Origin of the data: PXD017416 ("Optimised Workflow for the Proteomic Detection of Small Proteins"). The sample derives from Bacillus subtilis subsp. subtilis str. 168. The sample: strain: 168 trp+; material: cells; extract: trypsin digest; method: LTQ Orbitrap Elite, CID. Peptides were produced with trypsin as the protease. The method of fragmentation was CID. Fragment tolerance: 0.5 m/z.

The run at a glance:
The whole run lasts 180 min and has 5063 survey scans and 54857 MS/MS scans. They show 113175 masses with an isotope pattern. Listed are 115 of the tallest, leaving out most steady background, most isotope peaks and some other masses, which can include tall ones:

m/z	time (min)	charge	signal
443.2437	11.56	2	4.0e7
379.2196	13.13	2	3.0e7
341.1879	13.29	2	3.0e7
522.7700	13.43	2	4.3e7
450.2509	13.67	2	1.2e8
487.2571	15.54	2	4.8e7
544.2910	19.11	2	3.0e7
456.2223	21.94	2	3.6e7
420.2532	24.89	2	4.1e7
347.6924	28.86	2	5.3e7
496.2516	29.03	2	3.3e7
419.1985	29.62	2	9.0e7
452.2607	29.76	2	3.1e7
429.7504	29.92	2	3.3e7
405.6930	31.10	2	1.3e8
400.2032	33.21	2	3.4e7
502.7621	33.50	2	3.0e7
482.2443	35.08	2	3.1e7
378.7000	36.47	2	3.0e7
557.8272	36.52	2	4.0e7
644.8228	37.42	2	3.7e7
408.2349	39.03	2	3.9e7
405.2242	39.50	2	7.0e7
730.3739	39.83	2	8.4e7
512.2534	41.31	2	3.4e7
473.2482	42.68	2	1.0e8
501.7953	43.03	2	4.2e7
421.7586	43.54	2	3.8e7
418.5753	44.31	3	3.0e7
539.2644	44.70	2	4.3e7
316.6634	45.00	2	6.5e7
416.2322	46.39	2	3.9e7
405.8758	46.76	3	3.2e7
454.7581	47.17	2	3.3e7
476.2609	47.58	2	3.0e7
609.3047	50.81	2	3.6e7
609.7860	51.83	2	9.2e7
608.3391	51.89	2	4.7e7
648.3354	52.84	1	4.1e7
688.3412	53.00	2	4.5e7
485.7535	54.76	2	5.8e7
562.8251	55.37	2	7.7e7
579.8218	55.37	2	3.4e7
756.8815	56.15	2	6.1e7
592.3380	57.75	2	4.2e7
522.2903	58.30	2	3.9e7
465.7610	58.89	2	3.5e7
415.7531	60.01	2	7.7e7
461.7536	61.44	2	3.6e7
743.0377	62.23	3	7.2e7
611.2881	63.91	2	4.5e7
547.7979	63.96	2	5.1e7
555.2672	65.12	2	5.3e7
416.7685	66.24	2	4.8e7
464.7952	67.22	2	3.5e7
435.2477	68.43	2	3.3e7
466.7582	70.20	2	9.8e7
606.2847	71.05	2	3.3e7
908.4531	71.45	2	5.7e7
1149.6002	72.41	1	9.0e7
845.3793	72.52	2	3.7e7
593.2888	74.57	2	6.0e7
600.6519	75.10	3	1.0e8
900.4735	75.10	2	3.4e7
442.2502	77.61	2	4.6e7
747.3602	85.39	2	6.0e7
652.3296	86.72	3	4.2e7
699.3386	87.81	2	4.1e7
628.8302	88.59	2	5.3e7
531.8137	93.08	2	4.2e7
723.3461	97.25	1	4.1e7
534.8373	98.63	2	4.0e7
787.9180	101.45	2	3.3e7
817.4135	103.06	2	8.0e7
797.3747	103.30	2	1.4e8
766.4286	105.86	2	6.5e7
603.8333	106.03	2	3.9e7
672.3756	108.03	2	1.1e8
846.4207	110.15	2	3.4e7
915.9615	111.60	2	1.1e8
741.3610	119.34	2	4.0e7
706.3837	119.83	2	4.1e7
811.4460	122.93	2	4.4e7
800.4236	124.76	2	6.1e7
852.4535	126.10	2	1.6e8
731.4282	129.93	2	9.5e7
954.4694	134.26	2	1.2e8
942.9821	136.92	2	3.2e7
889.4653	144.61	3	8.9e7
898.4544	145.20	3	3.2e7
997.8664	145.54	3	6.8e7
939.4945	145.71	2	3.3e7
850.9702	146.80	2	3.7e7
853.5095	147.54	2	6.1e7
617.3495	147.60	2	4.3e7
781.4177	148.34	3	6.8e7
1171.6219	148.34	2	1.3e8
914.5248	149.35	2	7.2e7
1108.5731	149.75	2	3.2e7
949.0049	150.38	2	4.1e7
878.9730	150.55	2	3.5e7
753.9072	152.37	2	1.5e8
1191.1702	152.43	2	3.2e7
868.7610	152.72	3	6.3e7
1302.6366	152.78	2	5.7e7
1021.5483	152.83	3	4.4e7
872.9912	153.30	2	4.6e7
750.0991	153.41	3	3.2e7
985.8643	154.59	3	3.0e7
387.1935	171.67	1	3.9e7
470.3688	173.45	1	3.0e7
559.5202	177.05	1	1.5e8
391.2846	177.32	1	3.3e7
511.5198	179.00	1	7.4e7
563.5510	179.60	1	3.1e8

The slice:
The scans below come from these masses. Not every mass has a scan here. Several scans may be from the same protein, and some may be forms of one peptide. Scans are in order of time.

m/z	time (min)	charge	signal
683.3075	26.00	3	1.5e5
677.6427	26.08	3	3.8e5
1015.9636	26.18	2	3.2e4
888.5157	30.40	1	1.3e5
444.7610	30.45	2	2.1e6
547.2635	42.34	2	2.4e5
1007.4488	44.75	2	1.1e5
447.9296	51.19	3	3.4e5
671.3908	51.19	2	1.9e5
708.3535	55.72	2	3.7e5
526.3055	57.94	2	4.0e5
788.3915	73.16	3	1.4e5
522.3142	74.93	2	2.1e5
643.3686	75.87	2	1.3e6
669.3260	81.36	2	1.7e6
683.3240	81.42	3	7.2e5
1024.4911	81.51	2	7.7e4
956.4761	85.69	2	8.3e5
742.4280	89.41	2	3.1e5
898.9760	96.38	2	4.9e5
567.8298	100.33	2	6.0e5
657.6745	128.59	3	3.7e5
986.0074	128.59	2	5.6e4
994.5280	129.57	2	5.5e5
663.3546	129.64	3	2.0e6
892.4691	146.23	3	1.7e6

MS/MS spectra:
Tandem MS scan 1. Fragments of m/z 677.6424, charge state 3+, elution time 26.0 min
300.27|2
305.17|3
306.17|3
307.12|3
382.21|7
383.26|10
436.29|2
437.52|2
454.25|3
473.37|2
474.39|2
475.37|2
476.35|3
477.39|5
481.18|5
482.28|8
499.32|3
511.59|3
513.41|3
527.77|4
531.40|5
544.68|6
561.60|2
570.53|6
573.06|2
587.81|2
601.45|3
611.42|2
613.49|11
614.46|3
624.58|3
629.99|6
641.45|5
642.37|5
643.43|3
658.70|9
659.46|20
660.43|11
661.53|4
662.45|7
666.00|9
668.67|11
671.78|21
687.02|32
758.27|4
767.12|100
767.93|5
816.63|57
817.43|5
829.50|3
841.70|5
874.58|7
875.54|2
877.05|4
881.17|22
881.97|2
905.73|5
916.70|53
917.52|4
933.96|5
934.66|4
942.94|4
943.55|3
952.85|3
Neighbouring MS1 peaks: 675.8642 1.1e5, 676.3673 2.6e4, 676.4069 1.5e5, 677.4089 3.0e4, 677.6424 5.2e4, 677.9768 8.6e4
Likeliest peptide: QAAEVC[Carbamidomethyl]GGGGGGRPDMAQAGGK
ID confidence: firm, 99%
Source protein: Alanine--tRNA ligase (alaS, O34526)
Marked peaks: 383.26 b4-NH3 | 482.28 b5-NH3 | 499.32 b5 | 531.40 y6 | 658.70 y15++ | 659.46 b6 | 660.43 b6 13C | 662.45 y7 | 671.78 parent-H2O+++ | 687.02 y16++ | 767.12 y17++ | 816.63 y18++ | 874.58 y9 | 875.54 y9 13C | 881.17 y19++ | 916.70 y20++

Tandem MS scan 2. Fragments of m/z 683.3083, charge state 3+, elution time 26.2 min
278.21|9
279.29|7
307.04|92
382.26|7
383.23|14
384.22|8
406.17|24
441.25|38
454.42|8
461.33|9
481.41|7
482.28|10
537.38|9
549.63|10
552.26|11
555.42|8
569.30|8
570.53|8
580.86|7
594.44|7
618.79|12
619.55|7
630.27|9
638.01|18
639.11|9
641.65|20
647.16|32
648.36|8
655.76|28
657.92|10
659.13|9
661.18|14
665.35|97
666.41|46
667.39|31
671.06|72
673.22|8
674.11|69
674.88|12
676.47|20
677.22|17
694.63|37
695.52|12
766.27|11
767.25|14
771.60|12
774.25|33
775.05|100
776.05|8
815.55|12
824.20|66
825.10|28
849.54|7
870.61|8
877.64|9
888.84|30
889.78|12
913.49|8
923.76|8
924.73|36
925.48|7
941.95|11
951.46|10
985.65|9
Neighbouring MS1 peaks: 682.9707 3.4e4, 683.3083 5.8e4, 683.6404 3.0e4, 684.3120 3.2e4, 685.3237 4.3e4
Likeliest peptide: QAAEVC[Carbamidomethyl]GGGGGGRPDM[Oxidation]AQAGGK selected as M+1
ID confidence: good, 90%
Source protein: Alanine--tRNA ligase (alaS, O34526)
Marked peaks: 382.26 b4-H2O | 383.23 b4-NH3 | 482.28 b5-NH3 | 552.26 y11++ | 580.86 y12++ | 618.79 b14-H2O++ | 638.01 y14++ | 676.47 b15-H2O++ | 677.22 parent-H2O+++ | 694.63 y16++ | 775.05 y17++ | 824.20 y18++ | 849.54 b18-H2O++ | 888.84 y19++ | 913.49 b20-H2O++ | 924.73 y20++ | 941.95 b21-H2O++

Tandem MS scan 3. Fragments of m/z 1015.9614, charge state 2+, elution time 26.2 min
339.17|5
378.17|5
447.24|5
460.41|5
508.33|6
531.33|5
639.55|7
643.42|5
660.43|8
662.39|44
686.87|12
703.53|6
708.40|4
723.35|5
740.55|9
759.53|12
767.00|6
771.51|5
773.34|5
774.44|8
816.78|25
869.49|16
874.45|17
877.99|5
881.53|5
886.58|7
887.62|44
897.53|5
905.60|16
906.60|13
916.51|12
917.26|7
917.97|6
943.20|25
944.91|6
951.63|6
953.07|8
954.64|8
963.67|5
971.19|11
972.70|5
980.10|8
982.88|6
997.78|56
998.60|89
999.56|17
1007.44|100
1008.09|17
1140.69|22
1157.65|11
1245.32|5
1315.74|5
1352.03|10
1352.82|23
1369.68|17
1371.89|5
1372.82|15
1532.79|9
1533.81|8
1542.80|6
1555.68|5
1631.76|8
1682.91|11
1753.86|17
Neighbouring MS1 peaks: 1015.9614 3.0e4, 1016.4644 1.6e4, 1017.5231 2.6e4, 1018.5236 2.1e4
Same neutral mass as scan 1, at another charge and at about the same time. The peaks in common include that scan's y6, y7, y9, y16++, y17++ and y18++.
Likeliest peptide: QAAEVC[Carbamidomethyl]GGGGGGRPDMAQAGGK
ID confidence: firm, 99%
Source protein: Alanine--tRNA ligase (alaS, O34526)
Marked peaks: 460.41 y5 | 531.33 y6 | 662.39 y7 | 686.87 y16++ | 759.53 y8-H2O | 767.00 y17++ | 773.34 b8 | 816.78 y18++ | 869.49 b10-H2O | 874.45 y9 | 887.62 b10 | 905.60 b20-H2O++ | 916.51 y20++ or a11 | 943.20 b21++ or y21-H2O++ | 1007.44 parent-H2O++ | 1140.69 b13-NH3 | 1157.65 b13 | 1315.74 y15 | 1369.68 b15 | 1372.82 y16 | 1532.79 y17 | 1533.81 y17 13C | 1631.76 y18 | 1682.91 b18-NH3 | 1753.86 b19-NH3

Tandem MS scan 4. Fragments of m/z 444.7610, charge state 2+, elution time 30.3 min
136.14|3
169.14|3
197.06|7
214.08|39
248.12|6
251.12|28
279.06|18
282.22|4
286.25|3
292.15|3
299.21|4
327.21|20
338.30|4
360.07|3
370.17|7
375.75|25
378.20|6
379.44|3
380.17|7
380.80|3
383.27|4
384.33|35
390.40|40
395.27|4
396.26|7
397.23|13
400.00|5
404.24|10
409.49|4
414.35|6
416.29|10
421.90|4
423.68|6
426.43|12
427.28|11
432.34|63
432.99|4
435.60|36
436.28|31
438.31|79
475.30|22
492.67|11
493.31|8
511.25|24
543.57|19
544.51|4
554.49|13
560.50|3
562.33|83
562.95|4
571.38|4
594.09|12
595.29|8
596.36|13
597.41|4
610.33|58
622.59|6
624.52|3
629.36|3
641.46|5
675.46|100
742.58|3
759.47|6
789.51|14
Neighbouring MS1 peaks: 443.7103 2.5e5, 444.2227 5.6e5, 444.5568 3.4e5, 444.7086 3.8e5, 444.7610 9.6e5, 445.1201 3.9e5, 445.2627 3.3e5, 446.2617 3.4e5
Likeliest peptide: VNISAGVTK
ID confidence: firm, 99%
Source protein: Alanine--tRNA ligase (alaS, O34526)
Marked peaks: 197.06 b2-NH3 | 214.08 b2 | 248.12 y2 | 299.21 a3 | 327.21 b3 | 395.27 y8++ | 396.26 b4-H2O | 397.23 b4-NH3 | 404.24 y4 | 414.35 b4 | 435.60 parent-H2O++ | 475.30 y5 | 562.33 y6 | 641.46 b7 | 675.46 y7 | 789.51 y8

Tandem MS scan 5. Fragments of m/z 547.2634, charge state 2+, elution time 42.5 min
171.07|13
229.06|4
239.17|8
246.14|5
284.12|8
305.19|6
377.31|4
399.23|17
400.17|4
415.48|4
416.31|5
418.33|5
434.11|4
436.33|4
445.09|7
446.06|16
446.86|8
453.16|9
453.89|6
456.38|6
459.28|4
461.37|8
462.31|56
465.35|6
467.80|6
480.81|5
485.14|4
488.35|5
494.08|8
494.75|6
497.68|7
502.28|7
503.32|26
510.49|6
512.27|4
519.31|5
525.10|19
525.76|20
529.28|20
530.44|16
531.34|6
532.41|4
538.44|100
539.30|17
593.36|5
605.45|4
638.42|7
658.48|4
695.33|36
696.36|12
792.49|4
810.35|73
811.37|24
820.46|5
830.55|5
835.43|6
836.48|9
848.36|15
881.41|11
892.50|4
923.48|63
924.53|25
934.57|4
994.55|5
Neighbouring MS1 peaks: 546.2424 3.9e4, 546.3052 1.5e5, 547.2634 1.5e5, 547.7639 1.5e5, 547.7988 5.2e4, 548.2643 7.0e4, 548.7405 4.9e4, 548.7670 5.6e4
Likeliest peptide: VAIDGSDMSAK
ID confidence: firm, 99%
Source protein: Universal stress protein YxiE (yxiE, P42297)
Marked peaks: 171.07 b2 | 284.12 b3 | 305.19 y3 | 399.23 b4 | 400.17 b4 13C | 436.33 y4 | 456.38 b5 | 462.31 y9++ | 538.44 parent-H2O++ | 638.42 y6 | 695.33 y7 | 696.36 y7 13C | 810.35 y8 | 811.37 y8 13C | 848.36 a9 | 923.48 y9 | 924.53 y9 13C | 994.55 y10

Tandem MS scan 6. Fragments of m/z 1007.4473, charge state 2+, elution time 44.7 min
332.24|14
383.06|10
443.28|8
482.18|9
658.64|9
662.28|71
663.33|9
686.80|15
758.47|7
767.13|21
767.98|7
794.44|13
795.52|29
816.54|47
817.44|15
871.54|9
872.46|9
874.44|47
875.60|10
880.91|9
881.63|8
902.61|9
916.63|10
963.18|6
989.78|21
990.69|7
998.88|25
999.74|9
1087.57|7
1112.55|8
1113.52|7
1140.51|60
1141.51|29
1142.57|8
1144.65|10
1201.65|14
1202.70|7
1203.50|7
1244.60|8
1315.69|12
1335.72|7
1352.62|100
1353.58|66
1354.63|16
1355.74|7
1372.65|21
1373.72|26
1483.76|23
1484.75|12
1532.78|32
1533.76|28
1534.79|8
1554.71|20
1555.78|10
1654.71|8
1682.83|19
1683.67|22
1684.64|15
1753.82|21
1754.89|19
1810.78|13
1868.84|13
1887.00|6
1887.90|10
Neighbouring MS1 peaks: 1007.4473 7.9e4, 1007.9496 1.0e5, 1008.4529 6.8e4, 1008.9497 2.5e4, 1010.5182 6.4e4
Relative to scan 1, this peptide measures about 17.03 Da lighter. The peaks in common include that scan's y7, y9, y15++, y16++, y17++, y18++, y19++ and y20++. Shifted by that mass: scan 1's b5 to 482.18.
Likeliest peptide: [Gln->pyro-Glu]-QAAEVC[Carbamidomethyl]GGGGGGRPDMAQAGGK
ID confidence: firm, 99%
Source protein: Alanine--tRNA ligase (alaS, O34526)
Marked peaks: 332.24 y4 | 383.06 b4 | 443.28 y5-NH3 | 482.18 b5 | 658.64 y15++ | 662.28 y7 | 663.33 y7 13C | 686.80 y16++ | 767.13 y17++ | 816.54 y18++ | 874.44 y9 | 875.60 y9 13C | 880.91 y19++ | 916.63 y20++ | 1087.57 y11 | 1112.55 a13 | 1140.51 b13 | 1141.51 b13 13C | 1144.65 y12 | 1201.65 y13 | 1202.70 y13 13C | 1315.69 y15 | 1335.72 b15-NH3 | 1352.62 b15 | 1353.58 b15 13C | 1372.65 y16 | 1483.76 b16 | 1484.75 b16 13C | 1532.78 y17 | 1533.76 y17 13C | 1554.71 b17 | 1555.78 b17 13C | 1654.71 a18 | 1682.83 b18 | 1683.67 b18 13C | 1753.82 b19 | 1754.89 b19 13C | 1810.78 b20

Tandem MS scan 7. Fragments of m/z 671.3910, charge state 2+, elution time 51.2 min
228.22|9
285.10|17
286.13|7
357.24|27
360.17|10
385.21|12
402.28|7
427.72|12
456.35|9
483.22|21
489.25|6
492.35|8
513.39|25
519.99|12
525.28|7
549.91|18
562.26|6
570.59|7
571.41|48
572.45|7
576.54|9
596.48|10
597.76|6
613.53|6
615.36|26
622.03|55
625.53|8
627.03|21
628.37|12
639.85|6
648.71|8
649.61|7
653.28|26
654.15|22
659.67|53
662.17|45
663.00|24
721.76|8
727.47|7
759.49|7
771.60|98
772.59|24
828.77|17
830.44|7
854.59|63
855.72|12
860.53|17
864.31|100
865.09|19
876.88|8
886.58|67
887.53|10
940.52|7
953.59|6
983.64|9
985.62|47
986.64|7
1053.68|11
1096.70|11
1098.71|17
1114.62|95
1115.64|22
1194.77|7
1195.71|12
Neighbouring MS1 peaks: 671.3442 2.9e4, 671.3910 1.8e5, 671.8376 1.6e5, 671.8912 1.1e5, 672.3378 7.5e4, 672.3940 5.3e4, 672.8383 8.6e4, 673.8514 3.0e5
Likeliest peptide: VKEVDGVNVLAAK
ID confidence: firm, 99%
Source protein: Alanine--tRNA ligase (alaS, O34526)
Marked peaks: 228.22 b2 | 357.24 b3 | 385.21 y4-NH3 | 402.28 y4 | 456.35 b4 | 571.41 b5 | 572.45 b5 13C | 615.36 y6 | 622.03 y12++ | 628.37 b6 | 662.17 parent-H2O++ | 727.47 b7 | 771.60 y8 | 772.59 y8 13C | 886.58 y9 | 887.53 y9 13C | 940.52 b9 | 985.62 y10 | 986.64 y10 13C | 1053.68 b10 | 1096.70 y11-H2O or a11 | 1114.62 y11 | 1115.64 y11 13C | 1195.71 b12

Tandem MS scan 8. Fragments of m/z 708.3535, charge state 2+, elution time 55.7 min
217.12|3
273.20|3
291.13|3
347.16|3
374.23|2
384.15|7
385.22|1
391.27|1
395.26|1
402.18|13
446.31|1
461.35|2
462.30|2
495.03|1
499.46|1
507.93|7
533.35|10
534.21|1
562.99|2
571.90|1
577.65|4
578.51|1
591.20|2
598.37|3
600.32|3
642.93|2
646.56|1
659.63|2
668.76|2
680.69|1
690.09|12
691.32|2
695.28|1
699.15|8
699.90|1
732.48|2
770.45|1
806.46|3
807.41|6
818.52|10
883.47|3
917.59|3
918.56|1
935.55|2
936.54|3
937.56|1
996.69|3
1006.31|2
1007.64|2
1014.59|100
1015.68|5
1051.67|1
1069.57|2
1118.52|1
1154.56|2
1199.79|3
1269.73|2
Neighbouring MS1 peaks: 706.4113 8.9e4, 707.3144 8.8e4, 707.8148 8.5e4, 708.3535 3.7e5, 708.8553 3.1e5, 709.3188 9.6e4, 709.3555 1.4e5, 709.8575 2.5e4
Likeliest peptide: TDGQPVDGISVAEK
ID confidence: firm, 99%
Source protein: Putative Cys-tRNA(Pro)/Cys-tRNA(Cys) deacylase YjdI (yjdI, O31650)
Marked peaks: 217.12 b2 | 347.16 y3 | 384.15 b4-H2O | 402.18 b4 | 446.31 y4 | 507.93 y10++ | 533.35 y5 | 534.21 y5 13C | 562.99 y11-H2O++ | 598.37 b6 | 600.32 y12++ | 699.15 parent-H2O++ | 818.52 y8 | 883.47 b9 | 917.59 y9 | 918.56 y9 13C | 996.69 y10-H2O | 1014.59 y10 | 1015.68 y10 13C | 1069.57 b11 | 1199.79 y12

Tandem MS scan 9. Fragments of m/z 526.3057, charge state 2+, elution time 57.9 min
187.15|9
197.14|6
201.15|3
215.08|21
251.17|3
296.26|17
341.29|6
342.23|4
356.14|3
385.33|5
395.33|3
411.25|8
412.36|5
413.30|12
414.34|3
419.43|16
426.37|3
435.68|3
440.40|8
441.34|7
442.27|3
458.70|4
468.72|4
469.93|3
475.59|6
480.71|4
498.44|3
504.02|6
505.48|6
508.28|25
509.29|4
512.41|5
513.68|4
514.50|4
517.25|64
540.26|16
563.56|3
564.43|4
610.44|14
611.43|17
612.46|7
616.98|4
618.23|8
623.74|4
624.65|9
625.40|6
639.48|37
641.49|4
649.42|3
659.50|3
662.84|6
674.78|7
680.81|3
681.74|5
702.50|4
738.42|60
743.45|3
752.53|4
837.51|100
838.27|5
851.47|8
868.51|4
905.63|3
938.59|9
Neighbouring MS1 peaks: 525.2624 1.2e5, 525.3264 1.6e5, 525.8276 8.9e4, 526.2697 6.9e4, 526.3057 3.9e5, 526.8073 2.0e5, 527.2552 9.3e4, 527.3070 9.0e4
Likeliest peptide: ITVVVETYK
ID confidence: firm, 99%
Source protein: Small ribosomal subunit protein uS17 (rpsQ, P12874)
Marked peaks: 187.15 a2 | 197.14 b2-H2O | 215.08 b2 | 296.26 b3-H2O | 385.33 a4 | 395.33 b4-H2O | 411.25 y3 | 413.30 b4 | 414.34 b4 13C | 419.43 y7++ | 512.41 b5 | 517.25 parent-H2O++ | 540.26 y4 | 639.48 y5 | 641.49 b6 | 738.42 y6 | 837.51 y7 | 905.63 b8 | 938.59 y8

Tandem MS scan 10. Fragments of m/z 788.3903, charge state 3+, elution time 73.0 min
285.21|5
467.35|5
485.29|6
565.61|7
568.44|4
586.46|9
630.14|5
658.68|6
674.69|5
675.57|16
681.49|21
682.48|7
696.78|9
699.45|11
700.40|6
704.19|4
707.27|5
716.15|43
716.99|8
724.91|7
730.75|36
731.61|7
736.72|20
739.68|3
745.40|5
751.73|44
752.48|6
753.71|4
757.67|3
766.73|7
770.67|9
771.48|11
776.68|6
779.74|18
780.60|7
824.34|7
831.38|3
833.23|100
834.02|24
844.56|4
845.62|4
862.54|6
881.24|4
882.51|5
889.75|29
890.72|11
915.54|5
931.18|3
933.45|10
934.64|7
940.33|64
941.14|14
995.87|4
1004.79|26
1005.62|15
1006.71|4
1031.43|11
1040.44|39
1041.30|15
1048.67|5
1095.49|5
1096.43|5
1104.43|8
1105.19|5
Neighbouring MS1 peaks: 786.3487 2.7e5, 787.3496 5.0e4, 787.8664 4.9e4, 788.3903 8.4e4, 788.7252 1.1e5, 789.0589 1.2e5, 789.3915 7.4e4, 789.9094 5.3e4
Likeliest peptide: GVQAETIYAN[Deamidated]GEPAHEILNHAK
ID confidence: fair, 75%
Close rivals: GVQAETIYANGEPAHEILN[Deamidated]HAK (speculative, 15%)
Too few site-determining ions to place the modification firmly.
Source protein: Universal stress protein YxiE (yxiE, P42297)
Marked peaks for the first candidate: 285.21 b3 | 485.29 b5 | 586.46 b6 | 630.14 y11++ | 658.68 y12++ | 681.49 b7-H2O | 699.45 b7 | 700.40 b7 13C | 716.15 y13++ | 736.72 y20+++ | 751.73 y14++ | 770.67 b15++ | 833.23 y15++ | 844.56 b8-H2O | 862.54 b8 | 889.75 y16++ | 915.54 b9-H2O | 933.45 b9 | 934.64 b9 13C | 940.33 y17++ | 1004.79 y18++ | 1040.44 y19++ | 1048.67 b10

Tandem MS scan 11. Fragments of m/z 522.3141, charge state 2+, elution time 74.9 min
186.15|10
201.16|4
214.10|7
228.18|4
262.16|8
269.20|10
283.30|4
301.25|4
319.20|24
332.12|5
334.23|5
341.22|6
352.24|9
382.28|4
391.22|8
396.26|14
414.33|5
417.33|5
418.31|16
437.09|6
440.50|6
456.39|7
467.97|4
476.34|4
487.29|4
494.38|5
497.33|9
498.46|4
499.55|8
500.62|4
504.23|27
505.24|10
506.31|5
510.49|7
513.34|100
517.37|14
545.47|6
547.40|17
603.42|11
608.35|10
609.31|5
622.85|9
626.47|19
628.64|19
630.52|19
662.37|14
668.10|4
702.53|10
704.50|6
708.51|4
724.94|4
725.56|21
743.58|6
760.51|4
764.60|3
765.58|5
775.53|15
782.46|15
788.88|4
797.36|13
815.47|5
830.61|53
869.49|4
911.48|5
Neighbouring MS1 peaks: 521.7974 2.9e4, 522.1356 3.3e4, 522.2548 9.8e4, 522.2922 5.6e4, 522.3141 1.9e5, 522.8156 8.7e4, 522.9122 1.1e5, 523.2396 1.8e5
Likeliest peptide: [Carbamidomethyl]-GVSLIVVGSR
ID confidence: tentative, 60%
Close rivals: anything else (tentative, 40%)
Source protein: Universal stress protein YxiE (yxiE, P42297), if the peptide is right
Marked peaks: 186.15 a2 | 214.10 b2 | 262.16 y2 | 283.30 b3-H2O | 319.20 y3 | 396.26 b4-H2O | 414.33 b4 | 418.31 y4 | 513.34 parent-H2O++ | 517.37 y5 | 608.35 b6-H2O | 609.31 b6-H2O 13C | 626.47 b6 | 630.52 y6 | 725.56 b7 | 743.58 y7 | 764.60 b8-H2O | 782.46 b8 | 830.61 y8 | 869.49 b9

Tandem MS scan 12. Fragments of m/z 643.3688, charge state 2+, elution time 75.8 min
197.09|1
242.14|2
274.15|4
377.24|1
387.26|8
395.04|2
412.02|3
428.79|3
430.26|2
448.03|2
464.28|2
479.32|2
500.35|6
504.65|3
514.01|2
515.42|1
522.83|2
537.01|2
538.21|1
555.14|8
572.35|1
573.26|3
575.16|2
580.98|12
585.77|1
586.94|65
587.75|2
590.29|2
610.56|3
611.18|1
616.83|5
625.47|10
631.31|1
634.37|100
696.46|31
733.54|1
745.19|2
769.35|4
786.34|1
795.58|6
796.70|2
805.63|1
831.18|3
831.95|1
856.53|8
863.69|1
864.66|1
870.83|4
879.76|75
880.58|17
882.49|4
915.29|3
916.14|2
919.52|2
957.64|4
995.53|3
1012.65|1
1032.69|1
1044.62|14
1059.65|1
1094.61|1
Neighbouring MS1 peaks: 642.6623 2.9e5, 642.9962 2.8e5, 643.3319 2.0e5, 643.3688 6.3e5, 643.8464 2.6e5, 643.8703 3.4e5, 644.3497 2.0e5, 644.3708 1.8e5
Likeliest peptide: QLSTC[Carbamidomethyl]PVLIVR
ID confidence: firm, 99%
Source protein: Universal stress protein YxiE (yxiE, P42297)
Marked peaks: 242.14 b2 | 274.15 y2 | 387.26 y3 | 428.79 y7++ | 500.35 y4 | 573.26 b5-NH3 | 590.29 b5 | 634.37 parent-H2O++ | 696.46 y6 | 769.35 b7-NH3 | 856.53 y7 | 882.49 b8-NH3 | 957.64 y8 | 995.53 b9-NH3 | 1044.62 y9

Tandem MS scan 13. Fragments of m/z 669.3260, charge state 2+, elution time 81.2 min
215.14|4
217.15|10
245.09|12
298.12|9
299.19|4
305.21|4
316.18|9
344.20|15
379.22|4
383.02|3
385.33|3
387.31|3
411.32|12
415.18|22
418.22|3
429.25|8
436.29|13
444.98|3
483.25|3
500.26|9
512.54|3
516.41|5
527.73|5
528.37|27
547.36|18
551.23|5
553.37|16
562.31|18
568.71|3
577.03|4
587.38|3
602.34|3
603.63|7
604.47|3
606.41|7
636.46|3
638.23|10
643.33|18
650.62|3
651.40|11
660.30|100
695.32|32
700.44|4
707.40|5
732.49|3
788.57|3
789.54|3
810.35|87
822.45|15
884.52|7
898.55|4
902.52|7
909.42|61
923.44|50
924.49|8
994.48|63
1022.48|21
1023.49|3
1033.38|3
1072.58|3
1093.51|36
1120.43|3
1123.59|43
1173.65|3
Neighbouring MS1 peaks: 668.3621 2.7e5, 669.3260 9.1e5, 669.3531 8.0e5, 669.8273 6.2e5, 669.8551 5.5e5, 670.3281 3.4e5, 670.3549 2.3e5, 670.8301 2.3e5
Relative to scan 5, the neutral mass is about 244.13 Da heavier. Recurring here: scan 5's y3, y4, y6, y7, y8, y9 and y10. Moved by the same mass: that scan's b2 to 415.18 (b4 here), b3 to 528.37 (b5 here), b4 to 643.33 (b6 here), b5 to 700.44 (b7 here).
Likeliest peptide: MLVAIDGSDMSAK
ID confidence: firm, 99%
Source protein: Universal stress protein YxiE (yxiE, P42297)
Marked peaks: 217.15 a2 | 245.09 b2 | 305.21 y3 | 316.18 a3 | 344.20 b3 | 387.31 a4 | 415.18 b4 | 418.22 y4-H2O | 436.29 y4 | 500.26 a5 | 528.37 b5 | 547.36 y11++ | 551.23 y5 | 638.23 y6 | 643.33 b6 | 660.30 parent-H2O++ | 695.32 y7 | 700.44 b7 | 810.35 y8 | 884.52 b9-H2O | 902.52 b9 | 923.44 y9 | 924.49 y9 13C | 994.48 y10 | 1033.38 b10 | 1093.51 y11 | 1120.43 b11 | 1173.65 b12-H2O

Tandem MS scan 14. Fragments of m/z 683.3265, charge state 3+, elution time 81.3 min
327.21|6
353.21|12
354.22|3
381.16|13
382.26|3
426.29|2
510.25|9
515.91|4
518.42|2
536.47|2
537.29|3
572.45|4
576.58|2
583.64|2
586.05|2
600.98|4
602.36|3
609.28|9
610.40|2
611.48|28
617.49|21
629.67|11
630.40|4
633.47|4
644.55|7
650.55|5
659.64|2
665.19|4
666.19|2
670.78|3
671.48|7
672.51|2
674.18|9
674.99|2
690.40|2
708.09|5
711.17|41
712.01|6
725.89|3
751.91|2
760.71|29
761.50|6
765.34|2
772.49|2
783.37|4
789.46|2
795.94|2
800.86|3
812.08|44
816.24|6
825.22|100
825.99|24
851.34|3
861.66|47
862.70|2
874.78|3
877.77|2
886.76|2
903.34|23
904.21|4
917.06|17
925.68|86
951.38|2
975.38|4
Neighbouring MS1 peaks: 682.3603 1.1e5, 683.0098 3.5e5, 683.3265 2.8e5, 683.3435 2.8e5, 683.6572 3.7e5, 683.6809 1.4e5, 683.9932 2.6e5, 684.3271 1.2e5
Likeliest peptide: VVQVGDYSLELC[Carbamidomethyl]GGC[Carbamidomethyl]HVR
ID confidence: good, 90%
Source protein: Alanine--tRNA ligase (alaS, O34526)
Marked peaks: 327.21 b3 | 381.16 b7++ | 426.29 b4 | 600.98 y10++ | 617.49 y16+++ | 711.17 b13++ | 725.89 y12++ | 783.37 y13++ | 812.08 y14++ | 861.66 y15++ | 925.68 y16++

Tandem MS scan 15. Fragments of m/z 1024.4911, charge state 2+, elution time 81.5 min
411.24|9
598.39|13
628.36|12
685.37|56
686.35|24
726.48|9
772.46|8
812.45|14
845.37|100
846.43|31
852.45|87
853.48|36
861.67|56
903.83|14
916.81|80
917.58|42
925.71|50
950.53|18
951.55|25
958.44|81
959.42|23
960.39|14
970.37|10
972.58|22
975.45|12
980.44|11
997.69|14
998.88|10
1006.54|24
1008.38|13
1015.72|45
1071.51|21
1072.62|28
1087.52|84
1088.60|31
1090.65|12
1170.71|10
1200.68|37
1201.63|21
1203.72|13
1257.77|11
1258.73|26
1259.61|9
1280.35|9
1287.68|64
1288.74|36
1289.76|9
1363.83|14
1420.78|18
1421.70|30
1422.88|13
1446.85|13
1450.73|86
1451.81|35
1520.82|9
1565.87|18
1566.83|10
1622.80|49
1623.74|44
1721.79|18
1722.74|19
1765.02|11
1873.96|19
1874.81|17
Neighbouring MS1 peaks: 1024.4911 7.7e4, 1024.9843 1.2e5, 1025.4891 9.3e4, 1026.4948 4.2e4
Likeliest peptide: VVQVGDYSLELC[Carbamidomethyl]GGC[Carbamidomethyl]HVR
ID confidence: firm, 99%
Source protein: Alanine--tRNA ligase (alaS, O34526)
Marked peaks: 411.24 y3 | 598.39 b6 | 628.36 y5 | 685.37 y6 | 686.35 y6 13C | 845.37 y7 | 846.43 y7 13C | 861.67 y15++ | 925.71 y16++ | 958.44 y8 | 959.42 y8 13C | 1015.72 parent-H2O++ | 1072.62 b10-H2O | 1087.52 y9 | 1088.60 y9 13C | 1090.65 b10 | 1200.68 y10 | 1201.63 y10 13C | 1203.72 b11 | 1287.68 y11 | 1288.74 y11 13C | 1363.83 b12 | 1420.78 b13 | 1450.73 y12 | 1451.81 y12 13C | 1565.87 y13 | 1566.83 y13 13C | 1622.80 y14 | 1623.74 y14 13C | 1721.79 y15 | 1722.74 y15 13C | 1873.96 b17 | 1874.81 b17 13C

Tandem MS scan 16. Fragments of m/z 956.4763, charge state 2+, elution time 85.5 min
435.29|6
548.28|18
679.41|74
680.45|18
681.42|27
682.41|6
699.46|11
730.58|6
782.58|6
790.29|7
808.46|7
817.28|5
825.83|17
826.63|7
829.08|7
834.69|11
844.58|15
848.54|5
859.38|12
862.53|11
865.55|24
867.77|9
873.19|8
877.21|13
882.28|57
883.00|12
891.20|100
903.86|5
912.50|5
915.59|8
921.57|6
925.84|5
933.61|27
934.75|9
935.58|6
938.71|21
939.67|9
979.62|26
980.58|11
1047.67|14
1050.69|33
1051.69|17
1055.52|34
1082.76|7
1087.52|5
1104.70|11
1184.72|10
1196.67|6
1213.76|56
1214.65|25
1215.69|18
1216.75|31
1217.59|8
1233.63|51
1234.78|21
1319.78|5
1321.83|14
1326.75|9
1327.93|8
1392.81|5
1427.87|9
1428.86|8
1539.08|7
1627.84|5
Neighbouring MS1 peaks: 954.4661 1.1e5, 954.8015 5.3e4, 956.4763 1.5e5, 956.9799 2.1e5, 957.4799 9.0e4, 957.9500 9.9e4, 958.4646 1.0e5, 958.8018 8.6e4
Likeliest peptide: GVQAETIYANGEPAHEIL
ID confidence: firm, 99%
Source protein: Universal stress protein YxiE (yxiE, P42297)
Marked peaks: 679.41 y6 | 680.45 y6 13C | 681.42 b7-H2O | 699.46 b7 | 808.46 y7 | 834.69 b16++ or a8 | 844.58 b8-H2O | 848.54 y8-NH3 | 862.53 b8 | 865.55 y8 | 891.20 b17++ | 915.59 b9-H2O | 933.61 b9 | 934.75 b9 13C | 979.62 y9 | 980.58 y9 13C | 1047.67 b10 | 1050.69 y10 | 1051.69 y10 13C | 1087.52 b11-NH3 | 1104.70 b11 | 1196.67 y11-NH3 | 1213.76 y11 | 1214.65 y11 13C | 1216.75 b12-NH3 | 1217.59 b12-NH3 13C | 1233.63 b12 | 1234.78 b12 13C | 1326.75 y12 | 1327.93 y12 13C | 1427.87 y13 | 1428.86 y13 13C | 1627.84 y15

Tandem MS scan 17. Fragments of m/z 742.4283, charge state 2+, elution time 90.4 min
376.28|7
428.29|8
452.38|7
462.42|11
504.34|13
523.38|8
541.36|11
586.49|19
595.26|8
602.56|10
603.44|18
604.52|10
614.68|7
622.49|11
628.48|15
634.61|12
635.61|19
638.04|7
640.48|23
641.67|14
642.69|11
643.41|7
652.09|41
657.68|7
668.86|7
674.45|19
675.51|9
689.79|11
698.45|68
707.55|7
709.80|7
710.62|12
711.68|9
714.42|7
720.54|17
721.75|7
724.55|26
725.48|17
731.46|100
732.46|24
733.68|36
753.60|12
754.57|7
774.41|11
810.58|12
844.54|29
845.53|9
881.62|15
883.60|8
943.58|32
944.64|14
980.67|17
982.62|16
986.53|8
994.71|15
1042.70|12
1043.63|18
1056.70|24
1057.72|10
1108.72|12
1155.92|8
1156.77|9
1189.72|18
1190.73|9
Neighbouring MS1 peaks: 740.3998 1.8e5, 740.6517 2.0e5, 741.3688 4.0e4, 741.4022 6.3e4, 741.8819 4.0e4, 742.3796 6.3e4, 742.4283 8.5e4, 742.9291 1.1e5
Likeliest peptide: LGSAVIVLGAVQNDK
ID confidence: firm, 99%
Source protein: Alanine--tRNA ligase (alaS, O34526)
Marked peaks: 376.28 y3 | 428.29 b5 | 504.34 y4 | 523.38 b6-H2O | 541.36 b6 | 603.44 y5 | 622.49 b7-H2O | 640.48 b7 | 657.68 y13++ | 674.45 y6 | 675.51 y6 13C | 714.42 y7-NH3 | 731.46 y7 | 732.46 y7 13C | 733.68 parent-H2O++ | 753.60 b8 | 754.57 b8 13C | 810.58 b9 | 844.54 y8 | 845.53 y8 13C | 881.62 b10 | 943.58 y9 | 944.64 y9 13C | 980.67 b11 | 1056.70 y10 | 1057.72 y10 13C | 1108.72 b12

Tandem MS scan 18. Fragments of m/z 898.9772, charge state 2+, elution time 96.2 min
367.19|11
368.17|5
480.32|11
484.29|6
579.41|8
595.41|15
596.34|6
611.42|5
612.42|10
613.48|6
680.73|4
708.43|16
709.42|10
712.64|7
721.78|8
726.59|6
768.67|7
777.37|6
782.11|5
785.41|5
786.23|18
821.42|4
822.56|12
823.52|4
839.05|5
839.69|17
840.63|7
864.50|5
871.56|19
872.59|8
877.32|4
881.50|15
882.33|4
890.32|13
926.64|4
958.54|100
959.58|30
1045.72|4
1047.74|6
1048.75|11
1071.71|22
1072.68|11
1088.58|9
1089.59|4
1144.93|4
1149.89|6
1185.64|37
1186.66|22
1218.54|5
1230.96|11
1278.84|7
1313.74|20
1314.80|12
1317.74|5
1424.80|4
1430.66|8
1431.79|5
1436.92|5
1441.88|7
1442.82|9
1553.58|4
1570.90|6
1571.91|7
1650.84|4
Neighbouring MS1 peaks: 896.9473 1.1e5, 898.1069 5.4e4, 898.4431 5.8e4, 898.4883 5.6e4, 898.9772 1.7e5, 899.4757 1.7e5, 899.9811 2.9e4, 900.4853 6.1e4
Likeliest peptide: LIEQQNISYEVLGYK
ID confidence: firm, 99%
Source protein: Putative Cys-tRNA(Pro)/Cys-tRNA(Cys) deacylase YjdI (yjdI, O31650)
Marked peaks: 367.19 y3 | 480.32 y4 | 484.29 b4 | 579.41 y5 | 595.41 b5-NH3 | 596.34 b5-NH3 13C | 612.42 b5 | 708.43 y6 or b6-H2O | 721.78 y12++ | 786.23 y13++ | 821.42 b7-H2O | 822.56 b7-NH3 | 823.52 b7-NH3 13C | 839.69 b7 | 840.63 b7 13C | 871.56 y7 | 872.59 y7 13C | 890.32 parent-H2O++ | 926.64 b8 | 958.54 y8 | 959.58 y8 13C | 1071.71 y9 | 1072.68 y9 13C | 1089.59 b9 | 1185.64 y10 | 1186.66 y10 13C | 1218.54 b10 | 1313.74 y11 | 1314.80 y11 13C | 1317.74 b11 | 1424.80 y12-NH3 | 1430.66 b12 | 1431.79 b12 13C | 1441.88 y12 | 1570.90 y13 | 1571.91 y13 13C | 1650.84 b14

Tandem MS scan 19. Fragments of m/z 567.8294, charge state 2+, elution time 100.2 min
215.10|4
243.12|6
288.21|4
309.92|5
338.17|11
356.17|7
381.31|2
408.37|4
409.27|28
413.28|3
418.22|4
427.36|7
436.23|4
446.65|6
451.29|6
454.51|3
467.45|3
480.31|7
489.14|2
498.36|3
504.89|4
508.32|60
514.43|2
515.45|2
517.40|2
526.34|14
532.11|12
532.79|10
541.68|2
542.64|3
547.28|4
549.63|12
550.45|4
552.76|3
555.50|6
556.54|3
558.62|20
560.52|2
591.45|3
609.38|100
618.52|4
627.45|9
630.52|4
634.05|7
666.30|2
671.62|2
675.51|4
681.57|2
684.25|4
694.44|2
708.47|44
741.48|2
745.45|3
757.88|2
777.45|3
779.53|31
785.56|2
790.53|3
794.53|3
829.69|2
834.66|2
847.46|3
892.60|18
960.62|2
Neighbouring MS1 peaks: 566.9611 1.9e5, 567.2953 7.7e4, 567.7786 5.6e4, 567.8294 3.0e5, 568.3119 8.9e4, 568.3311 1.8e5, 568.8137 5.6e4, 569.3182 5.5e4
Likeliest peptide: ELLAVTGYLR
ID confidence: firm, 99%
Source protein: Putative Cys-tRNA(Pro)/Cys-tRNA(Cys) deacylase YjdI (yjdI, O31650)
Marked peaks: 215.10 a2 | 243.12 b2 | 288.21 y2 | 338.17 b3-H2O | 356.17 b3 | 409.27 b4-H2O | 427.36 b4 | 451.29 y3 | 498.36 a5 | 508.32 y4 | 526.34 b5 | 558.62 parent-H2O++ | 591.45 y5-H2O | 609.38 y5 | 627.45 b6 | 708.47 y6 | 779.53 y7 | 847.46 b8 | 892.60 y8 | 960.62 b9

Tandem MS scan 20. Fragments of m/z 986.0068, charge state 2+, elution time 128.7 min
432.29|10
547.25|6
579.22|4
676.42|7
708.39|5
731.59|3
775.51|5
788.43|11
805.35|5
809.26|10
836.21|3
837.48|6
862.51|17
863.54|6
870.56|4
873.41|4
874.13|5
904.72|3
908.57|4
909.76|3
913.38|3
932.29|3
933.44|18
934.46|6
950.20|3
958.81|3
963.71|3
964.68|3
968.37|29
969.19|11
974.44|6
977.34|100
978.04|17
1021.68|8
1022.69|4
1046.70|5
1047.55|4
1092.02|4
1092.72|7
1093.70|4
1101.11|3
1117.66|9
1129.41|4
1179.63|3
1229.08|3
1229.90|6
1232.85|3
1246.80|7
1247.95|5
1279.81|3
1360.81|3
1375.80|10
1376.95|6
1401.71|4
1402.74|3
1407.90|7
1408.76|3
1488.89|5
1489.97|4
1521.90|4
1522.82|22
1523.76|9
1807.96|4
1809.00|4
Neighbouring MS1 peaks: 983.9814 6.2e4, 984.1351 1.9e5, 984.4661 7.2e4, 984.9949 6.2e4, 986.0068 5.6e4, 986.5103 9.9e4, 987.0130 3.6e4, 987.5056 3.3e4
Likeliest peptide: QPEKLEEALASVEDWVK
ID confidence: firm, 99%
Source protein: Alanine--tRNA ligase (alaS, O34526)
Marked peaks: 432.29 y3 | 547.25 y4 | 676.42 y5 | 708.39 b6-NH3 | 775.51 y6 | 809.26 y14++ | 837.48 b7-NH3 | 862.51 y7 | 863.54 y7 13C | 908.57 b8-NH3 | 909.76 b8-NH3 13C | 933.44 y8 | 934.46 y8 13C | 977.34 parent-H2O++ | 1021.68 b9-NH3 | 1022.69 b9-NH3 13C | 1046.70 y9 | 1047.55 y9 13C | 1092.72 b10-NH3 | 1093.70 b10-NH3 13C | 1117.66 y10 | 1179.63 b11-NH3 | 1246.80 y11 | 1247.95 y11 13C | 1375.80 y12 | 1376.95 y12 13C | 1407.90 b13-NH3 | 1408.76 b13-NH3 13C | 1488.89 y13 | 1489.97 y13 13C | 1521.90 b14-H2O | 1522.82 b14-NH3 | 1523.76 b14-NH3 13C | 1807.96 b16-NH3 | 1809.00 b16-NH3 13C

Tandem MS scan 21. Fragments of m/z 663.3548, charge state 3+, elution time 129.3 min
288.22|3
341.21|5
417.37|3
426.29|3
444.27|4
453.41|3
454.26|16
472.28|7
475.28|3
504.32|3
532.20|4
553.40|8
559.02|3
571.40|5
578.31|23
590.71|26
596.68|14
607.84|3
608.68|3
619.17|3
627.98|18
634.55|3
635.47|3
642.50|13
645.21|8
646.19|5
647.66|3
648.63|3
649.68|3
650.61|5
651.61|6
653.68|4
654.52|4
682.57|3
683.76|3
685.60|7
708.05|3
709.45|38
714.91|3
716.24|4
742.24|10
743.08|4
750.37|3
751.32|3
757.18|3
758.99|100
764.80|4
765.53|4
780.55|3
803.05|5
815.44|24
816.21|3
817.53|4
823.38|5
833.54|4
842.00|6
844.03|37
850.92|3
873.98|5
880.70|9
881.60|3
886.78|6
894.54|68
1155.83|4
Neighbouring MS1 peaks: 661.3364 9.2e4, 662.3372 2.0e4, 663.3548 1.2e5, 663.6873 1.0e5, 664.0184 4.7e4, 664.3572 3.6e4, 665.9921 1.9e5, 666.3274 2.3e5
Likeliest peptide: SLTGIVYVPEHFIDEIR
ID confidence: firm, 99%
Source protein: Universal stress protein YxiE (yxiE, P42297)
Marked peaks: 288.22 y2 | 341.21 b4-H2O | 454.26 b5-H2O | 472.28 b5 | 532.20 y4 | 553.40 b6-H2O | 571.40 b6 | 578.31 y9++ | 590.71 y15-H2O+++ or b11-NH3++ | 596.68 y15+++ | 627.98 y10++ | 645.21 y5 | 709.45 y11++ | 758.99 y12++ | 815.44 y13++ or b8-H2O | 833.54 b8 | 844.03 y14++ | 850.92 b15++ | 894.54 y15++

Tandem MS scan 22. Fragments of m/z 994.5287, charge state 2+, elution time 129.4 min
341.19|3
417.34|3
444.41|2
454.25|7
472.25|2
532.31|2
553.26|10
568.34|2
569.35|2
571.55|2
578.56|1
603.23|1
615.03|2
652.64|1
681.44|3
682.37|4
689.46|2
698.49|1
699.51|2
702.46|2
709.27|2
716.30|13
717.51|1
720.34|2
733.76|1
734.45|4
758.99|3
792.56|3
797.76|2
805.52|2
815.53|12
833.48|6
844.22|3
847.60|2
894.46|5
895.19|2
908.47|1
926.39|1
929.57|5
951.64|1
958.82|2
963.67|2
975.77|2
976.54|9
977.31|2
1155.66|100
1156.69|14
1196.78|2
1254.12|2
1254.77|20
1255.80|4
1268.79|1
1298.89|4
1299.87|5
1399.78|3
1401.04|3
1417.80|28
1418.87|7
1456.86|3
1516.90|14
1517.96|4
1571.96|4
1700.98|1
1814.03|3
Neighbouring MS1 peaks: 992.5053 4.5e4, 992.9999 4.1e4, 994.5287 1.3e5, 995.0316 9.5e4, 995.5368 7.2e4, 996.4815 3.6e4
Same neutral mass as scan 21, at another charge and at about the same time. The peaks in common include that scan's b8, y4, y12++, y14++ and y15++.
Likeliest peptide: SLTGIVYVPEHFIDEIR
ID confidence: firm, 99%
Source protein: Universal stress protein YxiE (yxiE, P42297)
Marked peaks: 341.19 b4-H2O | 417.34 y3 | 454.25 b5-H2O | 532.31 y4 | 553.26 b6-H2O | 569.35 y9-H2O++ | 716.30 b7-H2O | 734.45 b7 | 758.99 y12++ | 792.56 y6 | 815.53 b8-H2O or y13++ | 833.48 b8 | 844.22 y14++ | 894.46 y15++ | 929.57 y7 | 1155.66 y9 | 1156.69 y9 13C | 1196.78 b11 | 1254.77 y10 | 1255.80 y10 13C | 1399.78 y11-H2O | 1417.80 y11 | 1418.87 y11 13C | 1456.86 b13 | 1516.90 y12 | 1517.96 y12 13C | 1571.96 b14 | 1700.98 b15 | 1814.03 b16

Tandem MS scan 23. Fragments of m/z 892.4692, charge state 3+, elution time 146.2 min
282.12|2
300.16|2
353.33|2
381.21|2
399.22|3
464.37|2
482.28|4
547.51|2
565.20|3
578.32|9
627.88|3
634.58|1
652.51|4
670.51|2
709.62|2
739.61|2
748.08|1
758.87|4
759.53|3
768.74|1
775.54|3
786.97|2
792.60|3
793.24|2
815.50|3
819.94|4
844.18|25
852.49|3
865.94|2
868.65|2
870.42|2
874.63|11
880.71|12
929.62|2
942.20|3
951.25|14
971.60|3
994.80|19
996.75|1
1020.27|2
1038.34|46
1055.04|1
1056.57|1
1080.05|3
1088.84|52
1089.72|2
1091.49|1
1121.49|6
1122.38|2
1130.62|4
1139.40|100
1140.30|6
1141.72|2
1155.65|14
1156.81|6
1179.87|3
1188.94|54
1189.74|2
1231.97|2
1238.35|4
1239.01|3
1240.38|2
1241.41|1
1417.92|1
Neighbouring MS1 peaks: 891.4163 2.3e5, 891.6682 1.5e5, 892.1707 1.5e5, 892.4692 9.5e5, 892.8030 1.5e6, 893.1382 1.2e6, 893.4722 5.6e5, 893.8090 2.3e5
Against scan 22, this peptide measures about 687.34 Da heavier. The peaks in common include scan 22's y6, y7, y9, y12++ and y14++. Moved by the same mass, divided by the ion's charge: scan 22's y15++ to 1238.35 (y22++ here).
Likeliest peptide: EAVVTTSSLTGIVYVPEHFIDEIR
ID confidence: firm, 99%
Source protein: Universal stress protein YxiE (yxiE, P42297)
Marked peaks: 482.28 b5-H2O | 578.32 y9++ | 627.88 y10++ | 709.62 y11++ | 758.87 y12++ | 792.60 y6 | 815.50 y13++ | 844.18 y14++ | 870.42 b9-H2O | 929.62 y7 | 951.25 y16++ | 971.60 b10-H2O | 994.80 y17++ | 1038.34 y18++ | 1088.84 y19++ | 1139.40 y20++ | 1155.65 y9 | 1156.81 y9 13C | 1188.94 y21++ | 1238.35 y22++

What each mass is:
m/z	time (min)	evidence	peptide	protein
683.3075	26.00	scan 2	QAAEVC[Carbamidomethyl]GGGGGGRPDM[Oxidation]AQAGGK selected as M+1	alaS
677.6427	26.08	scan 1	QAAEVC[Carbamidomethyl]GGGGGGRPDMAQAGGK	alaS
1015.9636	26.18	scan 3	QAAEVC[Carbamidomethyl]GGGGGGRPDMAQAGGK	alaS
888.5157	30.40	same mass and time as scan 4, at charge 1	VNISAGVTK	alaS
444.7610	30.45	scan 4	VNISAGVTK	alaS
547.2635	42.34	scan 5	VAIDGSDMSAK	yxiE
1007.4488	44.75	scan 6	[Gln->pyro-Glu]-QAAEVC[Carbamidomethyl]GGGGGGRPDMAQAGGK	alaS
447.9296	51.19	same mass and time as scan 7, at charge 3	VKEVDGVNVLAAK	alaS
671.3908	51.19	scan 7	VKEVDGVNVLAAK	alaS
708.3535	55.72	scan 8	TDGQPVDGISVAEK	yjdI
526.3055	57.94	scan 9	ITVVVETYK	rpsQ
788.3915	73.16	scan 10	GVQAETIYAN[Deamidated]GEPAHEILNHAK (site uncertain)	yxiE
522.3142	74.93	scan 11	[Carbamidomethyl]-GVSLIVVGSR (uncertain)	yxiE, if the peptide is right
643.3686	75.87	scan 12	QLSTC[Carbamidomethyl]PVLIVR	yxiE
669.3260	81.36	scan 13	MLVAIDGSDMSAK	yxiE
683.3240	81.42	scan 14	VVQVGDYSLELC[Carbamidomethyl]GGC[Carbamidomethyl]HVR	alaS
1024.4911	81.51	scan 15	VVQVGDYSLELC[Carbamidomethyl]GGC[Carbamidomethyl]HVR	alaS
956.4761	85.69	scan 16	GVQAETIYANGEPAHEIL	yxiE
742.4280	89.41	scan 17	LGSAVIVLGAVQNDK	alaS
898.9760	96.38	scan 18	LIEQQNISYEVLGYK	yjdI
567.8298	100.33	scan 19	ELLAVTGYLR	yjdI
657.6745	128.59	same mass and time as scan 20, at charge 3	QPEKLEEALASVEDWVK	alaS
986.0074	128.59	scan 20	QPEKLEEALASVEDWVK	alaS
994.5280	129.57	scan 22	SLTGIVYVPEHFIDEIR	yxiE
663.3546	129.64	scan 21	SLTGIVYVPEHFIDEIR	yxiE
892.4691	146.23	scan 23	EAVVTTSSLTGIVYVPEHFIDEIR	yxiE

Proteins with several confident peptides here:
- Scans 1, 2, 3, 4, 6, 7, 14, 15, 17 and 20: 6 peptides of Alanine--tRNA ligase (alaS, O34526). These scans cover residues 657-674, 767-779, 799-822 and 837-875 of its 878 residues.
- Scans 5, 10, 12, 13, 16, 21, 22 and 23: 7 peptides of Universal stress protein YxiE (yxiE, P42297). These scans cover residues 5-17, 41-64, 86-107 and 138-148 of its 148 residues. Scan 11 may belong here too.
- Scans 8, 18 and 19: 3 peptides of Putative Cys-tRNA(Pro)/Cys-tRNA(Cys) deacylase YjdI (yjdI, O31650). These scans cover residues 13-41 and 94-103 of its 159 residues.